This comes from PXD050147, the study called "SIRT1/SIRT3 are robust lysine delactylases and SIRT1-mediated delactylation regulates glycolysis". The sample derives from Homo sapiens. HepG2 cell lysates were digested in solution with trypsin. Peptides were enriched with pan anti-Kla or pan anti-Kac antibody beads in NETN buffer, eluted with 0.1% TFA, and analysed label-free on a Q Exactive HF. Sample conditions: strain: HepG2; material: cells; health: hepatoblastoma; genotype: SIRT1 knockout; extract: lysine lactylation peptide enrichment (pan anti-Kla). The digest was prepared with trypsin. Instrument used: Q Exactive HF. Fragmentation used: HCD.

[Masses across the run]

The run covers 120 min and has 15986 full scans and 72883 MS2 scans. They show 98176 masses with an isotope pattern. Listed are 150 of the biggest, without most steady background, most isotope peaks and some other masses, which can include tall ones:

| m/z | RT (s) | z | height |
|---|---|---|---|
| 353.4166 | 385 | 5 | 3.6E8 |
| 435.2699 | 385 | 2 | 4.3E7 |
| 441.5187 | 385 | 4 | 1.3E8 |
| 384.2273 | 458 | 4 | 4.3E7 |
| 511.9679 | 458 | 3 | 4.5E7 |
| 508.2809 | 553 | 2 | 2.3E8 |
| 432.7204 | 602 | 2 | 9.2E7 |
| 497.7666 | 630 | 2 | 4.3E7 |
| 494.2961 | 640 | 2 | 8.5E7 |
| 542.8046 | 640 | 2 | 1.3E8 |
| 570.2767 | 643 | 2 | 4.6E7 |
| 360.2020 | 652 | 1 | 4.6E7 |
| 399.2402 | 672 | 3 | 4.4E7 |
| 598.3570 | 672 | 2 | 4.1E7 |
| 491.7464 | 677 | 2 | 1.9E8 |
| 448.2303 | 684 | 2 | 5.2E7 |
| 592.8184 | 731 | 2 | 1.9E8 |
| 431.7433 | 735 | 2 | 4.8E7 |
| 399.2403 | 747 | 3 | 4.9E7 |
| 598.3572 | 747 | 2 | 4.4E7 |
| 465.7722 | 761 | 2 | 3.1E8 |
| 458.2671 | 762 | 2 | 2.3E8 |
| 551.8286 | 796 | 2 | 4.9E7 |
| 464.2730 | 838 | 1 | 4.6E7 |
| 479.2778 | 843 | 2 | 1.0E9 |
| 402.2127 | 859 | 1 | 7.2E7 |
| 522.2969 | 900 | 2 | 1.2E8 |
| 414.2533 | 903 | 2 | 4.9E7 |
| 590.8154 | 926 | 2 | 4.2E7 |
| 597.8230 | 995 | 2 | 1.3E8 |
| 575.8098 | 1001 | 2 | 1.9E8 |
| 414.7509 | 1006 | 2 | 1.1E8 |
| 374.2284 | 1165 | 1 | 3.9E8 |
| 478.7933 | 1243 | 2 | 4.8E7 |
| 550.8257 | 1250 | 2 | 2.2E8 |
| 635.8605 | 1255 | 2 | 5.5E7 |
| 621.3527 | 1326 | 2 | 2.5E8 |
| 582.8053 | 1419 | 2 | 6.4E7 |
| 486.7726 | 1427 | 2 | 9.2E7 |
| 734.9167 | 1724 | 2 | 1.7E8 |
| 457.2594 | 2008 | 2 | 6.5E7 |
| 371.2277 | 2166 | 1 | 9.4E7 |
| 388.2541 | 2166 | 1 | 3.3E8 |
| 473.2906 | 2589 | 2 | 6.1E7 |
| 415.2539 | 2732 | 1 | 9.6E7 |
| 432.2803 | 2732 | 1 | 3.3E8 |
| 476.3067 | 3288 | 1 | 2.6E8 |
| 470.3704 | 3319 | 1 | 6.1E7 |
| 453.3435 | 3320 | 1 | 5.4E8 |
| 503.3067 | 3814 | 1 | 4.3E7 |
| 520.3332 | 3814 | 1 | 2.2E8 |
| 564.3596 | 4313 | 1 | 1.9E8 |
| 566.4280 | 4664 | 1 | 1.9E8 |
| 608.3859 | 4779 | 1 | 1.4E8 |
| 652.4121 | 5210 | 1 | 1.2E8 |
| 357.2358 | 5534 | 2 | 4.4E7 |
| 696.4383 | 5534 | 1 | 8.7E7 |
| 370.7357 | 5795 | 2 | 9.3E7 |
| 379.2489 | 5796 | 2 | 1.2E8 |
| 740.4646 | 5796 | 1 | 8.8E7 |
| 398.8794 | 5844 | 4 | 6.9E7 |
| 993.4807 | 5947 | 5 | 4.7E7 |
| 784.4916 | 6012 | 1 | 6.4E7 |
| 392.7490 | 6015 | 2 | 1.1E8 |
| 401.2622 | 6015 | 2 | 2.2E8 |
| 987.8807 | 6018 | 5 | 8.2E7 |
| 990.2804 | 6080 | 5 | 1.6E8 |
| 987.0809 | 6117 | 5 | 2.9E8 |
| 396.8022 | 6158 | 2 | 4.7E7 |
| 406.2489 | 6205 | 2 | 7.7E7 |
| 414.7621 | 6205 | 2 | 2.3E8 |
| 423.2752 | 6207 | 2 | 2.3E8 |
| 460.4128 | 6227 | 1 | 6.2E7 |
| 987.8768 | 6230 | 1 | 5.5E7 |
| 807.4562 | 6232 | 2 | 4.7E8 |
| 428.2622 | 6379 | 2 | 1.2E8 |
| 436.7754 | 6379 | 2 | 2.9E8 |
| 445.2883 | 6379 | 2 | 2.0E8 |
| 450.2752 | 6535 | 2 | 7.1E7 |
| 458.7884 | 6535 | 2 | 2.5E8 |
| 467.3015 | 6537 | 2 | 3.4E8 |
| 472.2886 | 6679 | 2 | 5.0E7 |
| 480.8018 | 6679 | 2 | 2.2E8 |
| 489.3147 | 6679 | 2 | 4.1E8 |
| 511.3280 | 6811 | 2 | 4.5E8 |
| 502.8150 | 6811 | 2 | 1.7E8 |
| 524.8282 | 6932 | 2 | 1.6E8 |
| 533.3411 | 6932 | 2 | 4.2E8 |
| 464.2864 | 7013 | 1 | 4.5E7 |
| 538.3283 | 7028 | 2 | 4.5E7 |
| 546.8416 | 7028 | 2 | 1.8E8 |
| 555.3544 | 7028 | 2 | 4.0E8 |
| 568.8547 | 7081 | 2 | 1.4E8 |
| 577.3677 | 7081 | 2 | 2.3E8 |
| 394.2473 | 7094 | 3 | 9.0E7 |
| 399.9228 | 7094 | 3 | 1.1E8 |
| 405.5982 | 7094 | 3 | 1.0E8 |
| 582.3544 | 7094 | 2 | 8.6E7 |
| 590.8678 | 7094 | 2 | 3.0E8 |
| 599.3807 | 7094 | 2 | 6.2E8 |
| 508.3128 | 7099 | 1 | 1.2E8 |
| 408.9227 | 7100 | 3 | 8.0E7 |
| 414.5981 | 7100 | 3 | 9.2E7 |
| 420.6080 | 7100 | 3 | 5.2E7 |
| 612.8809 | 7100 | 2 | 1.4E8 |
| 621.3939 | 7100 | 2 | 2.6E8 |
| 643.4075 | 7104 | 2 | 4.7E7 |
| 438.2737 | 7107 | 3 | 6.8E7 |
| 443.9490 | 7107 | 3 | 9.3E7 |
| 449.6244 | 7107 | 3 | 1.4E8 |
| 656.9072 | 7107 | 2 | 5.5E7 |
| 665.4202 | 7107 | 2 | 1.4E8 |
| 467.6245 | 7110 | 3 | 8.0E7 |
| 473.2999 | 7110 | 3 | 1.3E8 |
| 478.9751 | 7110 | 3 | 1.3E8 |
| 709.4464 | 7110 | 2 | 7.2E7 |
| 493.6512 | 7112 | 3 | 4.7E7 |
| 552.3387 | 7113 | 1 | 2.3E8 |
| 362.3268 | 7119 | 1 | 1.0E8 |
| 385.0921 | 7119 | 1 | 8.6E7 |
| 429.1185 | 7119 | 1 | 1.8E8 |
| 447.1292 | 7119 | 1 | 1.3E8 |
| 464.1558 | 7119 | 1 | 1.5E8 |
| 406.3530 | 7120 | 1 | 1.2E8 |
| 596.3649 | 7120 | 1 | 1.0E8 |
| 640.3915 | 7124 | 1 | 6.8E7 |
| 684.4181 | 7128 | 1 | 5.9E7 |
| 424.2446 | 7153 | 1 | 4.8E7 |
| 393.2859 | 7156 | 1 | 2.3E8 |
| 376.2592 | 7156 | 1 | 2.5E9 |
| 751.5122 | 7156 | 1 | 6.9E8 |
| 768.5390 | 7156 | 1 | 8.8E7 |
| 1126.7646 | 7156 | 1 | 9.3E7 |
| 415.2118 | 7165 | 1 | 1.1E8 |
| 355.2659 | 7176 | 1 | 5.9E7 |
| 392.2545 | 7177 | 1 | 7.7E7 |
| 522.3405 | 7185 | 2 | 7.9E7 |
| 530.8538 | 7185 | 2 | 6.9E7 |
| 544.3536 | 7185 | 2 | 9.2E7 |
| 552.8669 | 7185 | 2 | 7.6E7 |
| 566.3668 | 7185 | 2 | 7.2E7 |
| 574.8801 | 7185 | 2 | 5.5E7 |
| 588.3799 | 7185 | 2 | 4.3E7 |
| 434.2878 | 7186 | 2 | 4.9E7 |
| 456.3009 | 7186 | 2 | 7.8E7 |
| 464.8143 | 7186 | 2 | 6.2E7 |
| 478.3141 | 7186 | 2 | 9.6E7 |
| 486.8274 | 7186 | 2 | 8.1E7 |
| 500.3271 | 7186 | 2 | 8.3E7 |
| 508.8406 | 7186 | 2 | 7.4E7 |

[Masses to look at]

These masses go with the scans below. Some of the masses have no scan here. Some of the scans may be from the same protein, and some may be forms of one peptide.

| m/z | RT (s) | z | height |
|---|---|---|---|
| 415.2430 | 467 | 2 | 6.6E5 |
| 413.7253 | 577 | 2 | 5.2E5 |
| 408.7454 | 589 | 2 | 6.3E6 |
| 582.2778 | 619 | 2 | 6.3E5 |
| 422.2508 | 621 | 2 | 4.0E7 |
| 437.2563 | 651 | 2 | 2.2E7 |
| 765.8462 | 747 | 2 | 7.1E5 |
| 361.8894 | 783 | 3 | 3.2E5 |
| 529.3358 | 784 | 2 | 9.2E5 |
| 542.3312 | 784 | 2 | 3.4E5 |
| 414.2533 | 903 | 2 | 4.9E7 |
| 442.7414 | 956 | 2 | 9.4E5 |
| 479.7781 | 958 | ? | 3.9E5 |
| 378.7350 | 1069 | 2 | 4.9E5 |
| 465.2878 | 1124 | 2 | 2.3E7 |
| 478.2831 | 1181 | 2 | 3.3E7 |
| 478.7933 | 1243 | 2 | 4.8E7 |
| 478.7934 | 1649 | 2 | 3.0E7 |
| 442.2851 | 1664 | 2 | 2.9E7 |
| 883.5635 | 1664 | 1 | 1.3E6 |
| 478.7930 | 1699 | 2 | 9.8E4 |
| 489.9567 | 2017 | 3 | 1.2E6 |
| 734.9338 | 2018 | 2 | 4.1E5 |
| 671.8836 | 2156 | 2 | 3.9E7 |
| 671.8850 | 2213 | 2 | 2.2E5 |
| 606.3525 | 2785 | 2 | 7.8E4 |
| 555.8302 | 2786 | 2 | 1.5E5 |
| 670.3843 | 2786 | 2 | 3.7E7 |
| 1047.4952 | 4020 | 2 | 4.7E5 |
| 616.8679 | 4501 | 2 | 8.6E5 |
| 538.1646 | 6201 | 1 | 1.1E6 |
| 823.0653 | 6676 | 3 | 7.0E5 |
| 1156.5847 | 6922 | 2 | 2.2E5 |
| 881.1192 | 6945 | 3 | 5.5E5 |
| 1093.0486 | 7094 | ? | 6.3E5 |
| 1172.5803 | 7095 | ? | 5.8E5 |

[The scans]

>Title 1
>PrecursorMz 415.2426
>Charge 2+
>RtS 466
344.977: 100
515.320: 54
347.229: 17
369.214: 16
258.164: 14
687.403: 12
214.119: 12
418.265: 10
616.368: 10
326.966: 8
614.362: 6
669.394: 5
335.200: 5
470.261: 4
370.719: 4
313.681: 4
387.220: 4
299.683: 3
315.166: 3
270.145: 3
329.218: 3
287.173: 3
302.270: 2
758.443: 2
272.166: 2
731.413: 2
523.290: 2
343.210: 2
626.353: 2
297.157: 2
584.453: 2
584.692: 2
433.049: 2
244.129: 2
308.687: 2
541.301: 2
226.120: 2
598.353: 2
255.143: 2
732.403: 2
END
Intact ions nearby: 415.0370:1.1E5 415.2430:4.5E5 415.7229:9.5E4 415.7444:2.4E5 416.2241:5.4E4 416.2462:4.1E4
Ions assigned:
mz,ion
347.23,y2
418.27,y3
515.32,y4
258.16,y4++
616.37,y5
308.69,y5++
687.40,y6
758.44,y7
214.12,b3
315.17,b4
329.22,y2-H2O
598.35,y5-H2O
299.68,y5-H2O++
669.39,y6-H2O
335.20,y6-H2O++
370.72,y7-H2O++
297.16,b4-H2O
287.17,a4
226.12,int AAT-H2O
244.13,int AAT
270.15,int ATP
369.21,int PAK(+72.02)
470.26,int TPAK(+72.02)
Best candidate: AAATPAK(+72.02)K 70% or AAATPAKK(+72.02) 5%
The site of the modification is ambiguous.
From: Nucleolin (NCL, P19338), if the peptide is right

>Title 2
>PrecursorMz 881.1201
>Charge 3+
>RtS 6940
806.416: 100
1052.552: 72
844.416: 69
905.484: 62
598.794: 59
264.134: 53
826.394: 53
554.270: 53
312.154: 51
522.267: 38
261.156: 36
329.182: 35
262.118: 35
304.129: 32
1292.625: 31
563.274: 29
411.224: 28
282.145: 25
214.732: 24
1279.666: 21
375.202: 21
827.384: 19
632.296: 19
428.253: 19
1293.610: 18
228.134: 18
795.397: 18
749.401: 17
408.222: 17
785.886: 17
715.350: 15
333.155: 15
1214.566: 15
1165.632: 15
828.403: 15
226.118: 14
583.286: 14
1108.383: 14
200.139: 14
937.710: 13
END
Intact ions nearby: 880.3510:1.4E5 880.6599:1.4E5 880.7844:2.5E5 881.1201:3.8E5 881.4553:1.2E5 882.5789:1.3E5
Ions assigned:
mz,ion
261.16,y2
408.22,y3
522.27,y4
749.40,y6
375.20,y6++
806.42,y7
905.48,y8
1052.55,y9
1165.63,y10
1279.67,y11
329.18,b2
428.25,b3
715.35,b6
844.42,b7
1214.57,b11
312.15,b2-NH3
411.22,b3-NH3
826.39,b7-H2O
827.38,b7-NH3
563.27,b10-H2O++
598.79,b11-H2O++
785.89,b14-H2O++
200.14,int NL-CO
228.13,int NL
262.12,int FN
333.16,int AFN
Best candidate: QK(+72.02)VEGTEPTTAFNLFVGNLNFNK selected as M+1 90%
From: Nucleolin (NCL, P19338)

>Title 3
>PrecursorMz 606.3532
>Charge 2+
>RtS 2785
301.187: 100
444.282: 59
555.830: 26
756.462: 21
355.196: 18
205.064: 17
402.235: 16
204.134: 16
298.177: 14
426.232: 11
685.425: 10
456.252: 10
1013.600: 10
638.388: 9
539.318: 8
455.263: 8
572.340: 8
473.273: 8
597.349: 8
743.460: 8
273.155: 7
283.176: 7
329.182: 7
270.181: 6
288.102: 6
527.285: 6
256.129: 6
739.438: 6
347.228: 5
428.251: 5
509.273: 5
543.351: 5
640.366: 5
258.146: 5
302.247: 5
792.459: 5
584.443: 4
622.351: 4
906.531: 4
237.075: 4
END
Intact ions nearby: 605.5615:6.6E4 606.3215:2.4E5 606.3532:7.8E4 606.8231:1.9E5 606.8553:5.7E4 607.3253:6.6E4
Ions assigned:
mz,ion
204.13,y2
301.19,y3
402.24,y4
473.27,y5
572.34,y6
685.43,y7
756.46,y8
1013.60,y10
555.83,y11++
256.13,b3
527.29,b5
640.37,b6
739.44,b7
283.18,y3-H2O
455.26,y5-H2O
509.27,b5-H2O
622.35,b6-H2O
792.46,b8-H2O
597.35,precursor-H2O++
258.15,int GK(+72.02)
329.18,int GK(+72.02)A
355.20,int PGK(+72.02)
539.32,int PGK(+72.02)AL
638.39,int PGK(+72.02)ALV
Best candidate: TPGK(+72.02)ALVATPGK 90%
From: Nucleolin (NCL, P19338)

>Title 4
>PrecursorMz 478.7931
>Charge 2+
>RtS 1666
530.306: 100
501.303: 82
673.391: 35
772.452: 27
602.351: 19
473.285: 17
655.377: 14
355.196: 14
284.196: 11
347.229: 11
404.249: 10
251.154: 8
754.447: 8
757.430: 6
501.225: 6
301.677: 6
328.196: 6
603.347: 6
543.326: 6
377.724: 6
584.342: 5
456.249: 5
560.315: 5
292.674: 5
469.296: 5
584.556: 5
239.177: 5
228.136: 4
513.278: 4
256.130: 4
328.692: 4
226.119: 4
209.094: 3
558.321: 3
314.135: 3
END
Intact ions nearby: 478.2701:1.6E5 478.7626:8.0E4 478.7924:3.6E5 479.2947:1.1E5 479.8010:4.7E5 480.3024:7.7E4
Ions assigned:
mz,ion
347.23,y2
404.25,y3
501.30,y4
251.15,y4++
602.35,y5
301.68,y5++
673.39,y6
772.45,y7
284.20,b3
584.34,y5-H2O
292.67,y5-H2O++
655.38,y6-H2O
328.20,y6-H2O++
754.45,y7-H2O
377.72,y7-H2O++
256.13,int TPG
355.20,int PGK(+72.02)
Best candidate: ALVATPGK(+72.02)K 70% or ALVATPGKK(+72.02) 5%
The site of the modification is ambiguous.
From: Nucleolin (NCL, P19338), if the peptide is right

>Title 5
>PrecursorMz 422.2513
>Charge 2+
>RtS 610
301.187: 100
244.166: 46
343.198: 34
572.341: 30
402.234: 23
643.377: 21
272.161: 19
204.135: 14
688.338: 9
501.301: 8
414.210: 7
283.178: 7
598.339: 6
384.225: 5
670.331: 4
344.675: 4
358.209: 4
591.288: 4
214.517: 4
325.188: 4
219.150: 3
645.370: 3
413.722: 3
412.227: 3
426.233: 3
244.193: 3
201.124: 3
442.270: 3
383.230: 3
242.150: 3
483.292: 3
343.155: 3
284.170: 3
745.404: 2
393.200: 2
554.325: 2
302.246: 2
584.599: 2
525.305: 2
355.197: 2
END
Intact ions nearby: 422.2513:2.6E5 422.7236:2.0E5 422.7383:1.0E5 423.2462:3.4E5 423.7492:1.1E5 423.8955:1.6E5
Ions assigned:
mz,ion
204.14,y2
301.19,y3
402.23,y4
501.30,y5
572.34,y6
643.38,y7
272.16,b2
343.20,b3
442.27,b4
283.18,y3-H2O
384.23,y4-H2O
483.29,y5-H2O
242.15,y5-H2O++
554.33,y6-H2O
325.19,b3-H2O
525.31,b5-H2O
244.17,a2
201.12,int VT
355.20,int VTPG
Best candidate: K(+72.02)AAVTPGK 75%
From: Nucleolin (NCL, P19338), if the peptide is right

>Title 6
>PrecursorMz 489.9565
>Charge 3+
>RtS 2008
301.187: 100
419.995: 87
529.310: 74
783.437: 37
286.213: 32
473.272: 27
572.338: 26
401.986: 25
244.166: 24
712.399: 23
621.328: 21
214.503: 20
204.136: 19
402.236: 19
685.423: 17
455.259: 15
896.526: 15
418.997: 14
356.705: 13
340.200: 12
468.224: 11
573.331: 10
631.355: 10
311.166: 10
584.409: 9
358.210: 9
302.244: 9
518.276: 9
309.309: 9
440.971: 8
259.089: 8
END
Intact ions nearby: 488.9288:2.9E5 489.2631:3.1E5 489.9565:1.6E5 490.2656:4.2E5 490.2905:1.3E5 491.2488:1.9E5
Relative to scan 3, the neutral mass is about 256.16 Da heavier. Shared peaks include that scan's y2, y3, y4, y5, y6 and y7. Shifted by that mass: that scan's b5 to 783.44 (b8 here), b6 to 896.53 (b9 here).
Ions assigned:
mz,ion
204.14,y2
301.19,y3
402.24,y4
473.27,y5
572.34,y6
685.42,y7
358.21,b4
455.26,b5
712.40,b7
356.71,b7++
783.44,b8
896.53,b9
340.20,b4-H2O
Best candidate: KGATPGK(+72.02)ALVATPGK 75%
From: Nucleolin (NCL, P19338), if the peptide is right

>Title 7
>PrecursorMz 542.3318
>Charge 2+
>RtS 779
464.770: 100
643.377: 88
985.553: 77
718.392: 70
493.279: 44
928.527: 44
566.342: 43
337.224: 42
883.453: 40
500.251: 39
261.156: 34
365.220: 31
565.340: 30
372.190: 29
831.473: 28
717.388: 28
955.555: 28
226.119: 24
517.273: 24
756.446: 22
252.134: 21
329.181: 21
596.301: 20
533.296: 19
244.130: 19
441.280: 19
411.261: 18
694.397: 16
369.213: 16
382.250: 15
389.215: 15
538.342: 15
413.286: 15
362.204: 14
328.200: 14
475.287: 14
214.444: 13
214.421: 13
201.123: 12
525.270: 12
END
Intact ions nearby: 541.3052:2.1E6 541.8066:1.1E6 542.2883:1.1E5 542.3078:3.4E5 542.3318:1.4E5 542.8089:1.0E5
Ions assigned:
mz,ion
475.29,y4
643.38,y6
955.56,y10
328.20,b4
441.28,b5
201.12,y2-NH3
261.16,b6-NH3++
413.29,a5
Best candidate: KGAAIPAK(+72.02)GAK 60% or KGAAIPAKGAK(+72.02) 10%
The site of the modification is ambiguous.
From: Nucleolin (NCL, P19338), if the peptide is right

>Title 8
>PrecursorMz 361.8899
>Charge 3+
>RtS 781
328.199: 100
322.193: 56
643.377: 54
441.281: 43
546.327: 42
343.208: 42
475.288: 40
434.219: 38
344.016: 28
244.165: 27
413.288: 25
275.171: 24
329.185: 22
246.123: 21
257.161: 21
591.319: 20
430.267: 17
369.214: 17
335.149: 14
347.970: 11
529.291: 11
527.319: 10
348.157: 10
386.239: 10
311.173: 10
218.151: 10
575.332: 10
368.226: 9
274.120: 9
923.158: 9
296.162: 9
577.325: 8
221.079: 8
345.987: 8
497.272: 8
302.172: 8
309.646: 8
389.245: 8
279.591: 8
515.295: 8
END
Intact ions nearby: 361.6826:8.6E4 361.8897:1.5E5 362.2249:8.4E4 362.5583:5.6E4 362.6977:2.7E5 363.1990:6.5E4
Ions assigned:
mz,ion
218.15,y2
275.17,y3
475.29,y4
546.33,y5
643.38,y6
322.19,y6++
257.16,b3
328.20,b4
441.28,b5
311.17,b4-NH3
413.29,a5
329.19,int AK(+72.02)G
369.21,int PAK(+72.02)
497.27,int PAK(+72.02)GA
Best candidate: KGAAIPAK(+72.02)GAK 75%
From: Nucleolin (NCL, P19338), if the peptide is right

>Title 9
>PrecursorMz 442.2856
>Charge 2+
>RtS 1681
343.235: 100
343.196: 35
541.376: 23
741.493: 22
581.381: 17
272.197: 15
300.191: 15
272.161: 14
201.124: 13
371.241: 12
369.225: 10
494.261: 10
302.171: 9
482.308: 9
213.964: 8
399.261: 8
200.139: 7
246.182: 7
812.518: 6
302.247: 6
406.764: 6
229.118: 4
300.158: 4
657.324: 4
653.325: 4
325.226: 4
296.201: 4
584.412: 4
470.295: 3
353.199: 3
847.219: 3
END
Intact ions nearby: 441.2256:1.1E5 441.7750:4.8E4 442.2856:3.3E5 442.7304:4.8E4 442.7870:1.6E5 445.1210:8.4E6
Ions assigned:
mz,ion
246.18,y2
343.24,y3
541.38,y5
741.49,y6
371.24,y6++
812.52,y7
406.76,y7++
343.20,b3
369.23,b7++
272.16,int AK(+72.02)
272.20,int K(+72.02)V-CO
300.19,int K(+72.02)V
399.26,int K(+72.02)VV
470.30,int AK(+72.02)VV
Best candidate: AAK(+72.02)VVPVK 75%
From: Nucleolin (NCL, P19338), if the peptide is right

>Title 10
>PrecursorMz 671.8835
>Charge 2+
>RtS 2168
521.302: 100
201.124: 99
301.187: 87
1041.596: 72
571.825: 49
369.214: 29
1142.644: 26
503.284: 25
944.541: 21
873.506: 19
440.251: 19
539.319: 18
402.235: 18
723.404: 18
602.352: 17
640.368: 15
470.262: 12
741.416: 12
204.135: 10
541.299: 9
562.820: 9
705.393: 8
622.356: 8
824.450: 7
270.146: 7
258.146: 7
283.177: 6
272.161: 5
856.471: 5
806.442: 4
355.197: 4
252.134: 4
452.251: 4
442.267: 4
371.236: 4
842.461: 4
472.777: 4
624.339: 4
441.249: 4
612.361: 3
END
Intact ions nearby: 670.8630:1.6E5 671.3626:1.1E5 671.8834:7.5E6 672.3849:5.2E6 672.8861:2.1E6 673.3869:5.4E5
Ions assigned:
mz,ion
204.14,y2
301.19,y3
402.24,y4
503.28,y5
602.35,y6
873.51,y8
944.54,y9
472.78,y9++
1041.60,y10
521.30,y10++
1142.64,y11
571.83,y11++
201.12,b2
470.26,b5
741.42,b7
283.18,y3-H2O
856.47,y8-NH3
562.82,y11-H2O++
612.36,y12-H2O++
452.25,b5-H2O
723.40,b7-H2O
442.27,a5
252.13,int TPA-H2O
270.15,int TPA
272.16,int AK(+72.02)
369.21,int PAK(+72.02)
440.25,int PAK(+72.02)A
539.32,int PAK(+72.02)AV
640.37,int PAK(+72.02)AVT
Best candidate: TVTPAK(+72.02)AVTTPGK 75%
From: Nucleolin (NCL, P19338), if the peptide is right

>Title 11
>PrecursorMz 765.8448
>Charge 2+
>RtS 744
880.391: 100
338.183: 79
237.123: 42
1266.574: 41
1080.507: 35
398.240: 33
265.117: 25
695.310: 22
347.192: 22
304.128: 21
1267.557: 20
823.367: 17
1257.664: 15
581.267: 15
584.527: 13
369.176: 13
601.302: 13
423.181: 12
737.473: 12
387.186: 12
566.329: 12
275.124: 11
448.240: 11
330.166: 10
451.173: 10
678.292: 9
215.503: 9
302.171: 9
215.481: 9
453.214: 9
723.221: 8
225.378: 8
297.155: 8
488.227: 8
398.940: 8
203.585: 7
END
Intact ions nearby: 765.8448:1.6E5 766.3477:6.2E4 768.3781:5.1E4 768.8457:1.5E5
Ions assigned:
mz,ion
338.18,y2
453.21,y3
581.27,y4
695.31,y5
823.37,y6
880.39,y7
1080.51,y8
1266.57,y10
265.12,b2
678.29,y5-NH3
304.13,b3-H2O
237.12,a2
302.17,int EK(+72.02)-CO
330.17,int EK(+72.02)
369.18,int GEK(+72.02)-H2O
387.19,int GEK(+72.02)
Best candidate: YTGEK(+72.02)GQNQDYR 90%
From: Nucleolin (NCL, P19338)

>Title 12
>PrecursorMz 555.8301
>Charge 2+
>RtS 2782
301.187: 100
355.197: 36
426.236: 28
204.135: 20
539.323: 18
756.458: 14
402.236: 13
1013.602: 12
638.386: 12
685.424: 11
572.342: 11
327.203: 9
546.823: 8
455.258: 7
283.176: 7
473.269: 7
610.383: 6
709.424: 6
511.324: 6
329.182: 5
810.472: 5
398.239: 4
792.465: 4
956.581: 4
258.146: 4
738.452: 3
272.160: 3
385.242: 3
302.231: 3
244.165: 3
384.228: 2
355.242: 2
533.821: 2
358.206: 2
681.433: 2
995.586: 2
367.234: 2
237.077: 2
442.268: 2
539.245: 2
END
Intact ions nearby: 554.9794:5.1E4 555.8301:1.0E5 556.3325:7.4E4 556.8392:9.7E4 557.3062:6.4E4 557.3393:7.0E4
Against scan 3, this peptide measures about 101.05 Da lighter. The two peak together, so the shorter may have broken off the longer in the ion source. Shared peaks include that scan's y2, y3, y4, y5, y6, y7, y8 and y10. Moved by the same mass: scan 3's b5 to 426.24 (b4 here), b6 to 539.32 (b5 here), b7 to 638.39 (b6 here).
Ions assigned:
mz,ion
204.14,y2
301.19,y3
402.24,y4
473.27,y5
572.34,y6
685.42,y7
756.46,y8
956.58,y9
1013.60,y10
355.20,b3
426.24,b4
539.32,b5
638.39,b6
709.42,b7
810.47,b8
283.18,y3-H2O
384.23,y4-H2O
455.26,y5-H2O
738.45,y8-H2O
995.59,y10-H2O
792.47,b8-H2O
327.20,a3
398.24,a4
511.32,a5
681.43,a7
546.82,precursor-H2O++
244.17,int K(+72.02)A-CO
258.15,int GK(+72.02)
272.16,int K(+72.02)A
329.18,int GK(+72.02)A
385.24,int K(+72.02)AL
442.27,int GK(+72.02)AL
Best candidate: PGK(+72.02)ALVATPGK 90%
From: Nucleolin (NCL, P19338)

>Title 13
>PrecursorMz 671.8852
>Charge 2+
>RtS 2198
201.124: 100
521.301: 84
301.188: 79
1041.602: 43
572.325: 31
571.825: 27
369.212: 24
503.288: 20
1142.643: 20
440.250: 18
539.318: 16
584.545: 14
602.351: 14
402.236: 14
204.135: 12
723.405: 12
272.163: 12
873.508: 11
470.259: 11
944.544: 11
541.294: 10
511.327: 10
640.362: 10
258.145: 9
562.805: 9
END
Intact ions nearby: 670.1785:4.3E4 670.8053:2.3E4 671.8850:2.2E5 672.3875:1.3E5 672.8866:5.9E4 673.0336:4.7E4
Ions assigned:
mz,ion
204.14,y2
301.19,y3
402.24,y4
503.29,y5
602.35,y6
873.51,y8
944.54,y9
1041.60,y10
521.30,y10++
1142.64,y11
571.83,y11++
201.12,b2
470.26,b5
723.41,b7-H2O
272.16,int AK(+72.02)
369.21,int PAK(+72.02)
440.25,int PAK(+72.02)A
539.32,int PAK(+72.02)AV
572.33,y11++ isotope
Best candidate: TVTPAK(+72.02)AVTTPGK 75%
From: Nucleolin (NCL, P19338), if the peptide is right

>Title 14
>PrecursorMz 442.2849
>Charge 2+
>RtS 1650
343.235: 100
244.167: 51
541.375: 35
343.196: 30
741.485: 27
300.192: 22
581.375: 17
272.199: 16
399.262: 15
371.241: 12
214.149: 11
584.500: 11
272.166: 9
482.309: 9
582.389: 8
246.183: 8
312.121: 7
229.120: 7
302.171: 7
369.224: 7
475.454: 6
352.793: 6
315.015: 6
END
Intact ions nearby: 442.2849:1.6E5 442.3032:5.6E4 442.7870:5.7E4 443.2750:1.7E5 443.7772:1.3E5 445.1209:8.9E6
Ions assigned:
mz,ion
246.18,y2
343.24,y3
541.38,y5
741.49,y6
371.24,y6++
343.20,b3
369.22,b7++
272.20,int K(+72.02)V-CO
300.19,int K(+72.02)V
399.26,int K(+72.02)VV
Best candidate: AAK(+72.02)VVPVK 90%
From: Nucleolin (NCL, P19338)

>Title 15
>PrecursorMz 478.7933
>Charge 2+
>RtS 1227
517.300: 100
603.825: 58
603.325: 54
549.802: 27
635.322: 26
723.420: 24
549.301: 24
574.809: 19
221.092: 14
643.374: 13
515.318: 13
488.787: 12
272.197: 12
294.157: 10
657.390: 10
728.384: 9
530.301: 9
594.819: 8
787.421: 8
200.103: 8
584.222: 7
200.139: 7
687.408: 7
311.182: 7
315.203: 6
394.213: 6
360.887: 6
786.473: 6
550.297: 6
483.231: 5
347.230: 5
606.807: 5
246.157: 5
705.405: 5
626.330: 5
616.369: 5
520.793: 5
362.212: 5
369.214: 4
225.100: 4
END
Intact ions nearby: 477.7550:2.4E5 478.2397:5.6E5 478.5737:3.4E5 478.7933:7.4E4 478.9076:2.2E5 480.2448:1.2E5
Ions assigned:
mz,ion
347.23,y2
515.32,y4
616.37,y5
687.41,y6
786.47,y7
Best candidate: VAVATPAK(+72.02)K 35%
From: Nucleolin (NCL, P19338), if the peptide is right

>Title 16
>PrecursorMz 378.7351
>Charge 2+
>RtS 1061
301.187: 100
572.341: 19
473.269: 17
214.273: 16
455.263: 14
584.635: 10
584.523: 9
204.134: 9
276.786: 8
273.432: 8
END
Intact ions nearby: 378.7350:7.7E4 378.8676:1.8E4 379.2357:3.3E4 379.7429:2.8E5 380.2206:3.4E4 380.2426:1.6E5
Against scan 12, the neutral mass is about 354.19 Da lighter. The peaks in common include that scan's y2, y3, y5 and y6.
Ions assigned:
mz,ion
204.13,y2
301.19,y3
473.27,y5
572.34,y6
455.26,y5-H2O
Best candidate: ALVATPGK 98%
From: Nucleolin (NCL, P19338)

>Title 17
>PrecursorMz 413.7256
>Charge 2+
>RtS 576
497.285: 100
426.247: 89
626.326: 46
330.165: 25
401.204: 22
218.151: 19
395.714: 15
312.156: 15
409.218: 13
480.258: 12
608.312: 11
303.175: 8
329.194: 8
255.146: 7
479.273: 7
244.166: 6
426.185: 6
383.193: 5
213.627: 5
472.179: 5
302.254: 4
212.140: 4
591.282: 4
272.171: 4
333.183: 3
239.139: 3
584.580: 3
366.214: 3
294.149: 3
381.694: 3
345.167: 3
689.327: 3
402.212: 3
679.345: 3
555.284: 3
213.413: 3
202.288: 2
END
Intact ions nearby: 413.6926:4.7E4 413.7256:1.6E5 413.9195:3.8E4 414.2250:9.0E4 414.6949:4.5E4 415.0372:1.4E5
Ions assigned: none
Best candidate: unidentified

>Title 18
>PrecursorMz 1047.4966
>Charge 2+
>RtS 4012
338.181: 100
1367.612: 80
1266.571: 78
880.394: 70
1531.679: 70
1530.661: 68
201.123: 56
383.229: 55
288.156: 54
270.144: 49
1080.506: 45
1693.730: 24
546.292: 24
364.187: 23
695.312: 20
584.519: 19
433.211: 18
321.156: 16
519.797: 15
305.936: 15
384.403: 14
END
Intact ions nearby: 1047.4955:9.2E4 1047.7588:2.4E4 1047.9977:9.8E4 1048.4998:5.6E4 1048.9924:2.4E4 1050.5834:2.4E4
Compared with scan 11, this peptide measures about 563.30 Da heavier. Shared peaks include scan 11's y2, y5, y7, y8 and y10.
Ions assigned:
mz,ion
338.18,y2
695.31,y5
880.39,y7
1080.51,y8
1266.57,y10
1367.61,y11
1530.66,y12
1693.73,y13
201.12,b2
288.16,b3
321.16,y2-NH3
270.14,b3-H2O
383.23,b4-H2O
546.29,b5-H2O
364.19,int SLY
Best candidate: SISLYYTGEK(+72.02)GQNQDYR 75%
From: Nucleolin (NCL, P19338), if the peptide is right

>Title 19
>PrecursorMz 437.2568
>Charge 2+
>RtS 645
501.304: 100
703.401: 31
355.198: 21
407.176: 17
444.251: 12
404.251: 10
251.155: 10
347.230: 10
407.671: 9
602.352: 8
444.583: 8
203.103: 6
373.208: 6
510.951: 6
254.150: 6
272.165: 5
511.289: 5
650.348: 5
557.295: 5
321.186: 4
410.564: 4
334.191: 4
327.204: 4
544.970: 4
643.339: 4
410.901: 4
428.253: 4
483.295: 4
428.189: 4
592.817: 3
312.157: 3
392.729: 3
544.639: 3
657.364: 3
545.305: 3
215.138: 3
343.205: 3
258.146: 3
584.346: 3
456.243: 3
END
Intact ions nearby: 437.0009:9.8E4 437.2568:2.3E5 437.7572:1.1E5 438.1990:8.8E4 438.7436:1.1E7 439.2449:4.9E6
Ions assigned:
mz,ion
347.23,y2
404.25,y3
501.30,y4
251.16,y4++
602.35,y5
703.40,y6
373.21,b4
483.30,y4-H2O
584.35,y5-H2O
392.73,y7-H2O++
254.15,b3-H2O
355.20,b4-H2O
428.25,precursor-H2O++
203.10,int TT
258.15,int GK(+72.02)
456.24,int TPGK(+72.02)
Best candidate: AVTTPGK(+72.02)K 65% or AVTTPGKK(+72.02) 10%
The site of the modification is ambiguous.
From: Nucleolin (NCL, P19338), if the peptide is right

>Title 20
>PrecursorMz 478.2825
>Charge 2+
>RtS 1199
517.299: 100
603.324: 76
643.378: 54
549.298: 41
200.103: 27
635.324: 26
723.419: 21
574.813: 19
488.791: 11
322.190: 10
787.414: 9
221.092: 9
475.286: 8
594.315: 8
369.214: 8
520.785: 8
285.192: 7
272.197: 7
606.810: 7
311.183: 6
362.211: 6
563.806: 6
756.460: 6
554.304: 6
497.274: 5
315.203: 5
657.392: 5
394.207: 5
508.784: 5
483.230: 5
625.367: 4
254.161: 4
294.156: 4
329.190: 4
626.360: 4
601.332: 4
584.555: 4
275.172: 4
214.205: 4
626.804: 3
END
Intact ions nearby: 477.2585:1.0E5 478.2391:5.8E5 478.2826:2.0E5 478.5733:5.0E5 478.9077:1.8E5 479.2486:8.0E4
Ions assigned:
mz,ion
275.17,y3
475.29,y4
643.38,y6
322.19,y6++
756.46,y7
200.10,b3
626.36,y6-NH3
369.21,int PAK(+72.02)
497.27,int PAK(+72.02)GA
Best candidate: GAAIPAK(+72.02)GAK 40%
From: Nucleolin (NCL, P19338), if the peptide is right

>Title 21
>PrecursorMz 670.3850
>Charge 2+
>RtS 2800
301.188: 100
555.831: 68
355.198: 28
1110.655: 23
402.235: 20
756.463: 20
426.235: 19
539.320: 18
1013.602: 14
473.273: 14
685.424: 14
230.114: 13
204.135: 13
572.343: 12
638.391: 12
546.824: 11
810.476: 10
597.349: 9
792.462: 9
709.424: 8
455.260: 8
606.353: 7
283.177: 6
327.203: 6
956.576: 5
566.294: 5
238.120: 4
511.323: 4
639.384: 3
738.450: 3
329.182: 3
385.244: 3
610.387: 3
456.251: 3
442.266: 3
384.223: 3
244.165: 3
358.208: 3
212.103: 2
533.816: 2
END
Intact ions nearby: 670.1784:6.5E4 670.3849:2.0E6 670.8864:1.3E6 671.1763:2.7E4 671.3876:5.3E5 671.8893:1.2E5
Compared with scan 3, the neutral mass is about 128.06 Da heavier. The two peak together, so the shorter may have broken off the longer in the ion source. The peaks in common include that scan's y3, y4, y5, y6, y7, y8, y10 and y11++.
Ions assigned:
mz,ion
204.14,y2
301.19,y3
402.24,y4
473.27,y5
572.34,y6
685.42,y7
756.46,y8
956.58,y9
1013.60,y10
1110.66,y11
555.83,y11++
606.35,y12++
230.11,b3
283.18,y3-H2O
384.22,y4-H2O
455.26,y5-H2O
456.25,y5-NH3
738.45,y8-H2O
546.82,y11-H2O++
597.35,y12-H2O++
212.10,b3-H2O
566.29,b6-H2O
329.18,int GK(+72.02)A
355.20,int PGK(+72.02)
385.24,int K(+72.02)AL
426.24,int PGK(+72.02)A
442.27,int GK(+72.02)AL
539.32,int PGK(+72.02)AL
638.39,int PGK(+72.02)ALV
Best candidate: GATPGK(+72.02)ALVATPGK 75%
From: Nucleolin (NCL, P19338), if the peptide is right

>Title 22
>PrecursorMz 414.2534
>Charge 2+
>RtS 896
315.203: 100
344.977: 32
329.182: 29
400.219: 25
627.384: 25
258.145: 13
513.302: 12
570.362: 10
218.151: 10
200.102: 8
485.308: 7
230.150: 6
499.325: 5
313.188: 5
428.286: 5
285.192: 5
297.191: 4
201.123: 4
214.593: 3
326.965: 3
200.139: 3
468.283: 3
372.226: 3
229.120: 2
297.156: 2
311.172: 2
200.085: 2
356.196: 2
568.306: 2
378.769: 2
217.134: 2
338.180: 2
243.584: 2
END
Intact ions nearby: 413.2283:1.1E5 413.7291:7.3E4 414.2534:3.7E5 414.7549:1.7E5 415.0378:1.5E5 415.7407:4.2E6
Ions assigned:
mz,ion
218.15,y2
315.20,y3
428.29,y4
499.33,y5
570.36,y6
627.38,y7
258.15,b2
329.18,b3
400.22,b4
513.30,b5
200.14,y2-H2O
201.12,y2-NH3
297.19,y3-H2O
311.17,b3-H2O
230.15,a2
372.23,a4
485.31,a5
200.10,int GAA
313.19,int GAAI
Best candidate: K(+72.02)GAAIPAK 75%
From: Nucleolin (NCL, P19338), if the peptide is right

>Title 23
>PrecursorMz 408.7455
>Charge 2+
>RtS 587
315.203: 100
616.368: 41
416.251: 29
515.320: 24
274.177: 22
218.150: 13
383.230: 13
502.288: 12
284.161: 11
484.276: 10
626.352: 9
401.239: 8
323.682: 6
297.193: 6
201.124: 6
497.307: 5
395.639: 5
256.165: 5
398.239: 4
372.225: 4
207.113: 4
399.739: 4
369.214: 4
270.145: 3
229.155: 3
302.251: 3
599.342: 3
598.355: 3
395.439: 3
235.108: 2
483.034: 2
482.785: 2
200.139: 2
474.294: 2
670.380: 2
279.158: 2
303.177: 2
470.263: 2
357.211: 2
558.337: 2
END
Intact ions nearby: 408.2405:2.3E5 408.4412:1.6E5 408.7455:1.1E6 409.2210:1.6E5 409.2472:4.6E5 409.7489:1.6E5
Ions assigned:
mz,ion
218.15,y2
315.20,y3
416.25,y4
515.32,y5
616.37,y6
401.24,b3
502.29,b4
599.34,b5
670.38,b6
200.14,y2-H2O
201.12,y2-NH3
297.19,y3-H2O
398.24,y4-H2O
497.31,y5-H2O
598.36,y6-H2O
284.16,b2-H2O
383.23,b3-H2O
484.28,b4-H2O
274.18,a2
474.29,a4
399.74,precursor-H2O++
270.15,int TPA
369.21,int VTPA
Best candidate: K(+72.02)TVTPAK 75%
From: Nucleolin (NCL, P19338), if the peptide is right

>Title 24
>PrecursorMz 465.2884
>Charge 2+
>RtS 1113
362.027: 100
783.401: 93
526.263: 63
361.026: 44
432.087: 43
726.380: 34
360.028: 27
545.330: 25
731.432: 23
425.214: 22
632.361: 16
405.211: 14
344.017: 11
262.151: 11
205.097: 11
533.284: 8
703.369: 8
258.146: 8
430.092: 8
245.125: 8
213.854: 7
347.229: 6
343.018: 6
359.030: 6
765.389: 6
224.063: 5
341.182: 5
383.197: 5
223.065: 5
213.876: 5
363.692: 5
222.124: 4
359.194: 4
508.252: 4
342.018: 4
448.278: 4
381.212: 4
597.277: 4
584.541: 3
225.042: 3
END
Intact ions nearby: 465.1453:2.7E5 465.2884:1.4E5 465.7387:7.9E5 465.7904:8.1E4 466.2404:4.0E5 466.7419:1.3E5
Ions assigned:
mz,ion
347.23,y2
448.28,y3
545.33,y4
632.36,y5
731.43,y6
Best candidate: VVVSPTK(+72.02)K 35% or VVVSPTKK(+72.02) 5%
The site of the modification is ambiguous.
From: Nucleolin (NCL, P19338), if the peptide is right

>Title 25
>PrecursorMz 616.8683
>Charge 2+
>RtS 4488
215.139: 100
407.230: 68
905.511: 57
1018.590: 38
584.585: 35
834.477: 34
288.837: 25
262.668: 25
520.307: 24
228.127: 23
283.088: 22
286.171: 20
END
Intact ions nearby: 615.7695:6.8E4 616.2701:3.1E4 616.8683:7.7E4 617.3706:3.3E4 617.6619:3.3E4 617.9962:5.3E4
Ions assigned:
mz,ion
407.23,y3
520.31,y4
834.48,y6
905.51,y7
1018.59,y8
215.14,b2
Best candidate: TLLAK(+72.02)NLPYK 75%
From: Nucleolin (NCL, P19338), if the peptide is right

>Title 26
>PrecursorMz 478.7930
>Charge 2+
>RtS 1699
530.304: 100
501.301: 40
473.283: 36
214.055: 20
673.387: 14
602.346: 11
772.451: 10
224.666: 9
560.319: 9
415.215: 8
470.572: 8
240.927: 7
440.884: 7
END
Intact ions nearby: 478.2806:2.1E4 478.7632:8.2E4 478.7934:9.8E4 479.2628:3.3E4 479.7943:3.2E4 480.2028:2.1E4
Against scan 16, the neutral mass is about 200.12 Da heavier. Shifted by that mass: that scan's y3 to 501.30 (y4 here), y5 to 673.39 (y6 here), y6 to 772.45 (y7 here).
Ions assigned:
mz,ion
501.30,y4
602.35,y5
673.39,y6
772.45,y7
Best candidate: ALVATPGK(+72.02)K 80% or ALVATPGKK(+72.02) 5%
The site of the modification is ambiguous.
From: Nucleolin (NCL, P19338)

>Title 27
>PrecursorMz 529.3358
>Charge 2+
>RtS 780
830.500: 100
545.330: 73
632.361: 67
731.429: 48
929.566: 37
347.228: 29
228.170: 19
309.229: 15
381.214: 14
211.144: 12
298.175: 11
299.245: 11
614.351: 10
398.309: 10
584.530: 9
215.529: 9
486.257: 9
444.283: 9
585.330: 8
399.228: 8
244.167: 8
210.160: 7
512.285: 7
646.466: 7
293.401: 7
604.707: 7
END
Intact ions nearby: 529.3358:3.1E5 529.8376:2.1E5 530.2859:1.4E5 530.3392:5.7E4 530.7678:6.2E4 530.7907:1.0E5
Ions assigned:
mz,ion
347.23,y2
545.33,y4
632.36,y5
731.43,y6
830.50,y7
929.57,y8
228.17,b2
614.35,y5-H2O
210.16,b2-H2O
211.14,b2-NH3
309.23,b3-H2O
299.25,a3
486.26,int SPTK(+72.02)
Best candidate: KVVVSPTK(+72.02)K 65% or KVVVSPTKK(+72.02) 10%
The site of the modification is ambiguous.
From: Nucleolin (NCL, P19338), if the peptide is right

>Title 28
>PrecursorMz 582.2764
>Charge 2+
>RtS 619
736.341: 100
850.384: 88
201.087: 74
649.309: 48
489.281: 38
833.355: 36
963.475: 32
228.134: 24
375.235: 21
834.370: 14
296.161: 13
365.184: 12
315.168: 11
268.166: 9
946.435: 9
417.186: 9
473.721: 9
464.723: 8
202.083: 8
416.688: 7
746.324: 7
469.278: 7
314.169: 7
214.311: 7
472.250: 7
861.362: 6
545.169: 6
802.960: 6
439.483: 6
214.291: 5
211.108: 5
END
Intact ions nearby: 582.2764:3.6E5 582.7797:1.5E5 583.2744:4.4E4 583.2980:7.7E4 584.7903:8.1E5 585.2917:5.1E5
Ions assigned:
mz,ion
375.24,y2
489.28,y3
649.31,y4
736.34,y5
850.38,y6
963.48,y7
201.09,b2
314.17,b3
472.25,y3-NH3
833.36,y6-NH3
416.69,y6-H2O++
417.19,y6-NH3++
946.44,y7-NH3
473.72,y7-NH3++
296.16,b3-H2O
202.08,int NS
228.13,int LN
315.17,int NK(+72.02)
Best candidate: EALNSC(+57.02)NK(+72.02)R 75%
From: Nucleolin (NCL, P19338), if the peptide is right

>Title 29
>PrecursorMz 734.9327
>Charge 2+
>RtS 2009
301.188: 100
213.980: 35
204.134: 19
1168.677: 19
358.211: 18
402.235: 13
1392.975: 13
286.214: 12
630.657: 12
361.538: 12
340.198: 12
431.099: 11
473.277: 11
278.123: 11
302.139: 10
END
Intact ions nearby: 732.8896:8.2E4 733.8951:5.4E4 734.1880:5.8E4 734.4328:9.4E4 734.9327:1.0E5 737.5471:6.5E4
Ions assigned:
mz,ion
204.13,y2
301.19,y3
402.24,y4
473.28,y5
358.21,b4
340.20,b4-H2O
Best candidate: KGATPGK(+72.02)ALVATPGK selected as M+1 40%
From: Nucleolin (NCL, P19338), if the peptide is right

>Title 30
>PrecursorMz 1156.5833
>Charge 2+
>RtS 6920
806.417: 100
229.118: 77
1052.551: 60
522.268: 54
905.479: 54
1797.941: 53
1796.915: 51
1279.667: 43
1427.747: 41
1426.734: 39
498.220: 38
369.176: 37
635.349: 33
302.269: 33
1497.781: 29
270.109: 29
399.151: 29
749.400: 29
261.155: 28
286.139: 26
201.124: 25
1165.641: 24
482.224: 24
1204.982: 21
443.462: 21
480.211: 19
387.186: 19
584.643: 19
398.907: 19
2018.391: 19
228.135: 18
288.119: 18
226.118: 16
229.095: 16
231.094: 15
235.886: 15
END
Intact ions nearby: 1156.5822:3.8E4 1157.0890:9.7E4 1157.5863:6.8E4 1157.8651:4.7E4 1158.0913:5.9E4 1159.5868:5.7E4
Ions assigned:
mz,ion
261.16,y2
522.27,y4
635.35,y5
749.40,y6
806.42,y7
905.48,y8
1052.55,y9
1165.64,y10
1279.67,y11
1426.73,y12
1497.78,y13
1796.92,y16
229.12,b2
286.14,b3
387.19,b4
369.18,b4-H2O
498.22,b5-H2O
201.12,a2
228.14,int NL
270.11,int EGT-H2O
288.12,int EGT
1427.75,y12 isotope
Best candidate: VEGTEPTTAFNLFVGNLNFNK 99%
From: Nucleolin (NCL, P19338)

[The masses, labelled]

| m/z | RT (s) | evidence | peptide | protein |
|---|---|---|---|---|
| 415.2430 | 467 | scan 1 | AAATPAK(+72.02)K (uncertain) | NCL, if the peptide is right |
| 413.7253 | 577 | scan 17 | not assigned | - |
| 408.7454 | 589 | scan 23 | K(+72.02)TVTPAK (uncertain) | NCL, if the peptide is right |
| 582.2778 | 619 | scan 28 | EALNSC(+57.02)NK(+72.02)R (uncertain) | NCL, if the peptide is right |
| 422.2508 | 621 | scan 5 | K(+72.02)AAVTPGK (uncertain) | NCL, if the peptide is right |
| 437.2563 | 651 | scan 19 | AVTTPGK(+72.02)K (uncertain) | NCL, if the peptide is right |
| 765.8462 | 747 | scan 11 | YTGEK(+72.02)GQNQDYR | NCL |
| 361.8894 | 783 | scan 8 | KGAAIPAK(+72.02)GAK (uncertain) | NCL, if the peptide is right |
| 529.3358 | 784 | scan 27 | KVVVSPTK(+72.02)K (uncertain) | NCL, if the peptide is right |
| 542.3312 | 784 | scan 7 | KGAAIPAK(+72.02)GAK (uncertain) | NCL, if the peptide is right |
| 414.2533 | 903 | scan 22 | K(+72.02)GAAIPAK (uncertain) | NCL, if the peptide is right |
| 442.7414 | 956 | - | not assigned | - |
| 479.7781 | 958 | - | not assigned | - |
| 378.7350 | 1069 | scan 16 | ALVATPGK | NCL |
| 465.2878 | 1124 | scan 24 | VVVSPTK(+72.02)K (only a guess) | NCL, if the peptide is right |
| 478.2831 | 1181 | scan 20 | GAAIPAK(+72.02)GAK (only a guess) | NCL, if the peptide is right |
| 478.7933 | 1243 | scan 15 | VAVATPAK(+72.02)K (only a guess) | NCL, if the peptide is right |
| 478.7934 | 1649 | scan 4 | ALVATPGK(+72.02)K (uncertain) | NCL, if the peptide is right |
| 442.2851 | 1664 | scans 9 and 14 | AAK(+72.02)VVPVK | NCL |
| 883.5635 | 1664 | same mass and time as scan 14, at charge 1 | AAK(+72.02)VVPVK | NCL |
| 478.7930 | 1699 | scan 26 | ALVATPGK(+72.02)K (site uncertain) | NCL |
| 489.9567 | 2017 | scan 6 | KGATPGK(+72.02)ALVATPGK (uncertain) | NCL, if the peptide is right |
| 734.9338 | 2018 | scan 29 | KGATPGK(+72.02)ALVATPGK selected as M+1 (only a guess) | NCL, if the peptide is right |
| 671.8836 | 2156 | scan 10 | TVTPAK(+72.02)AVTTPGK (uncertain) | NCL, if the peptide is right |
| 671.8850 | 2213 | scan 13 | TVTPAK(+72.02)AVTTPGK (uncertain) | NCL, if the peptide is right |
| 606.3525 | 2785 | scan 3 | TPGK(+72.02)ALVATPGK | NCL |
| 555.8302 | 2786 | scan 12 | PGK(+72.02)ALVATPGK | NCL |
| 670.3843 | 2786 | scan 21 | GATPGK(+72.02)ALVATPGK (uncertain) | NCL, if the peptide is right |
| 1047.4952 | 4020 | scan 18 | SISLYYTGEK(+72.02)GQNQDYR (uncertain) | NCL, if the peptide is right |
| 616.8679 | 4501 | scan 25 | TLLAK(+72.02)NLPYK (uncertain) | NCL, if the peptide is right |
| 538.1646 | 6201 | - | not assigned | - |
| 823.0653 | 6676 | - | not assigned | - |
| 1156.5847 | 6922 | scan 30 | VEGTEPTTAFNLFVGNLNFNK | NCL |
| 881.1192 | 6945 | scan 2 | QK(+72.02)VEGTEPTTAFNLFVGNLNFNK selected as M+1 | NCL |
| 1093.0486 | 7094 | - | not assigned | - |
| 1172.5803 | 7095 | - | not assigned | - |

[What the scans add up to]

- Scans 2, 3, 11, 12, 14, 16, 26 and 30: 8 peptides of Nucleolin (NCL, P19338). These scans cover residues 113-125, 221-228, 296-318 and 463-474 of its 710 residues. Scans 1, 4, 5, 6, 7, 8, 9, 10, 13, 15, 18, 19, 20, 21, 22, 23, 24, 25, 27, 28 and 29 may belong here too.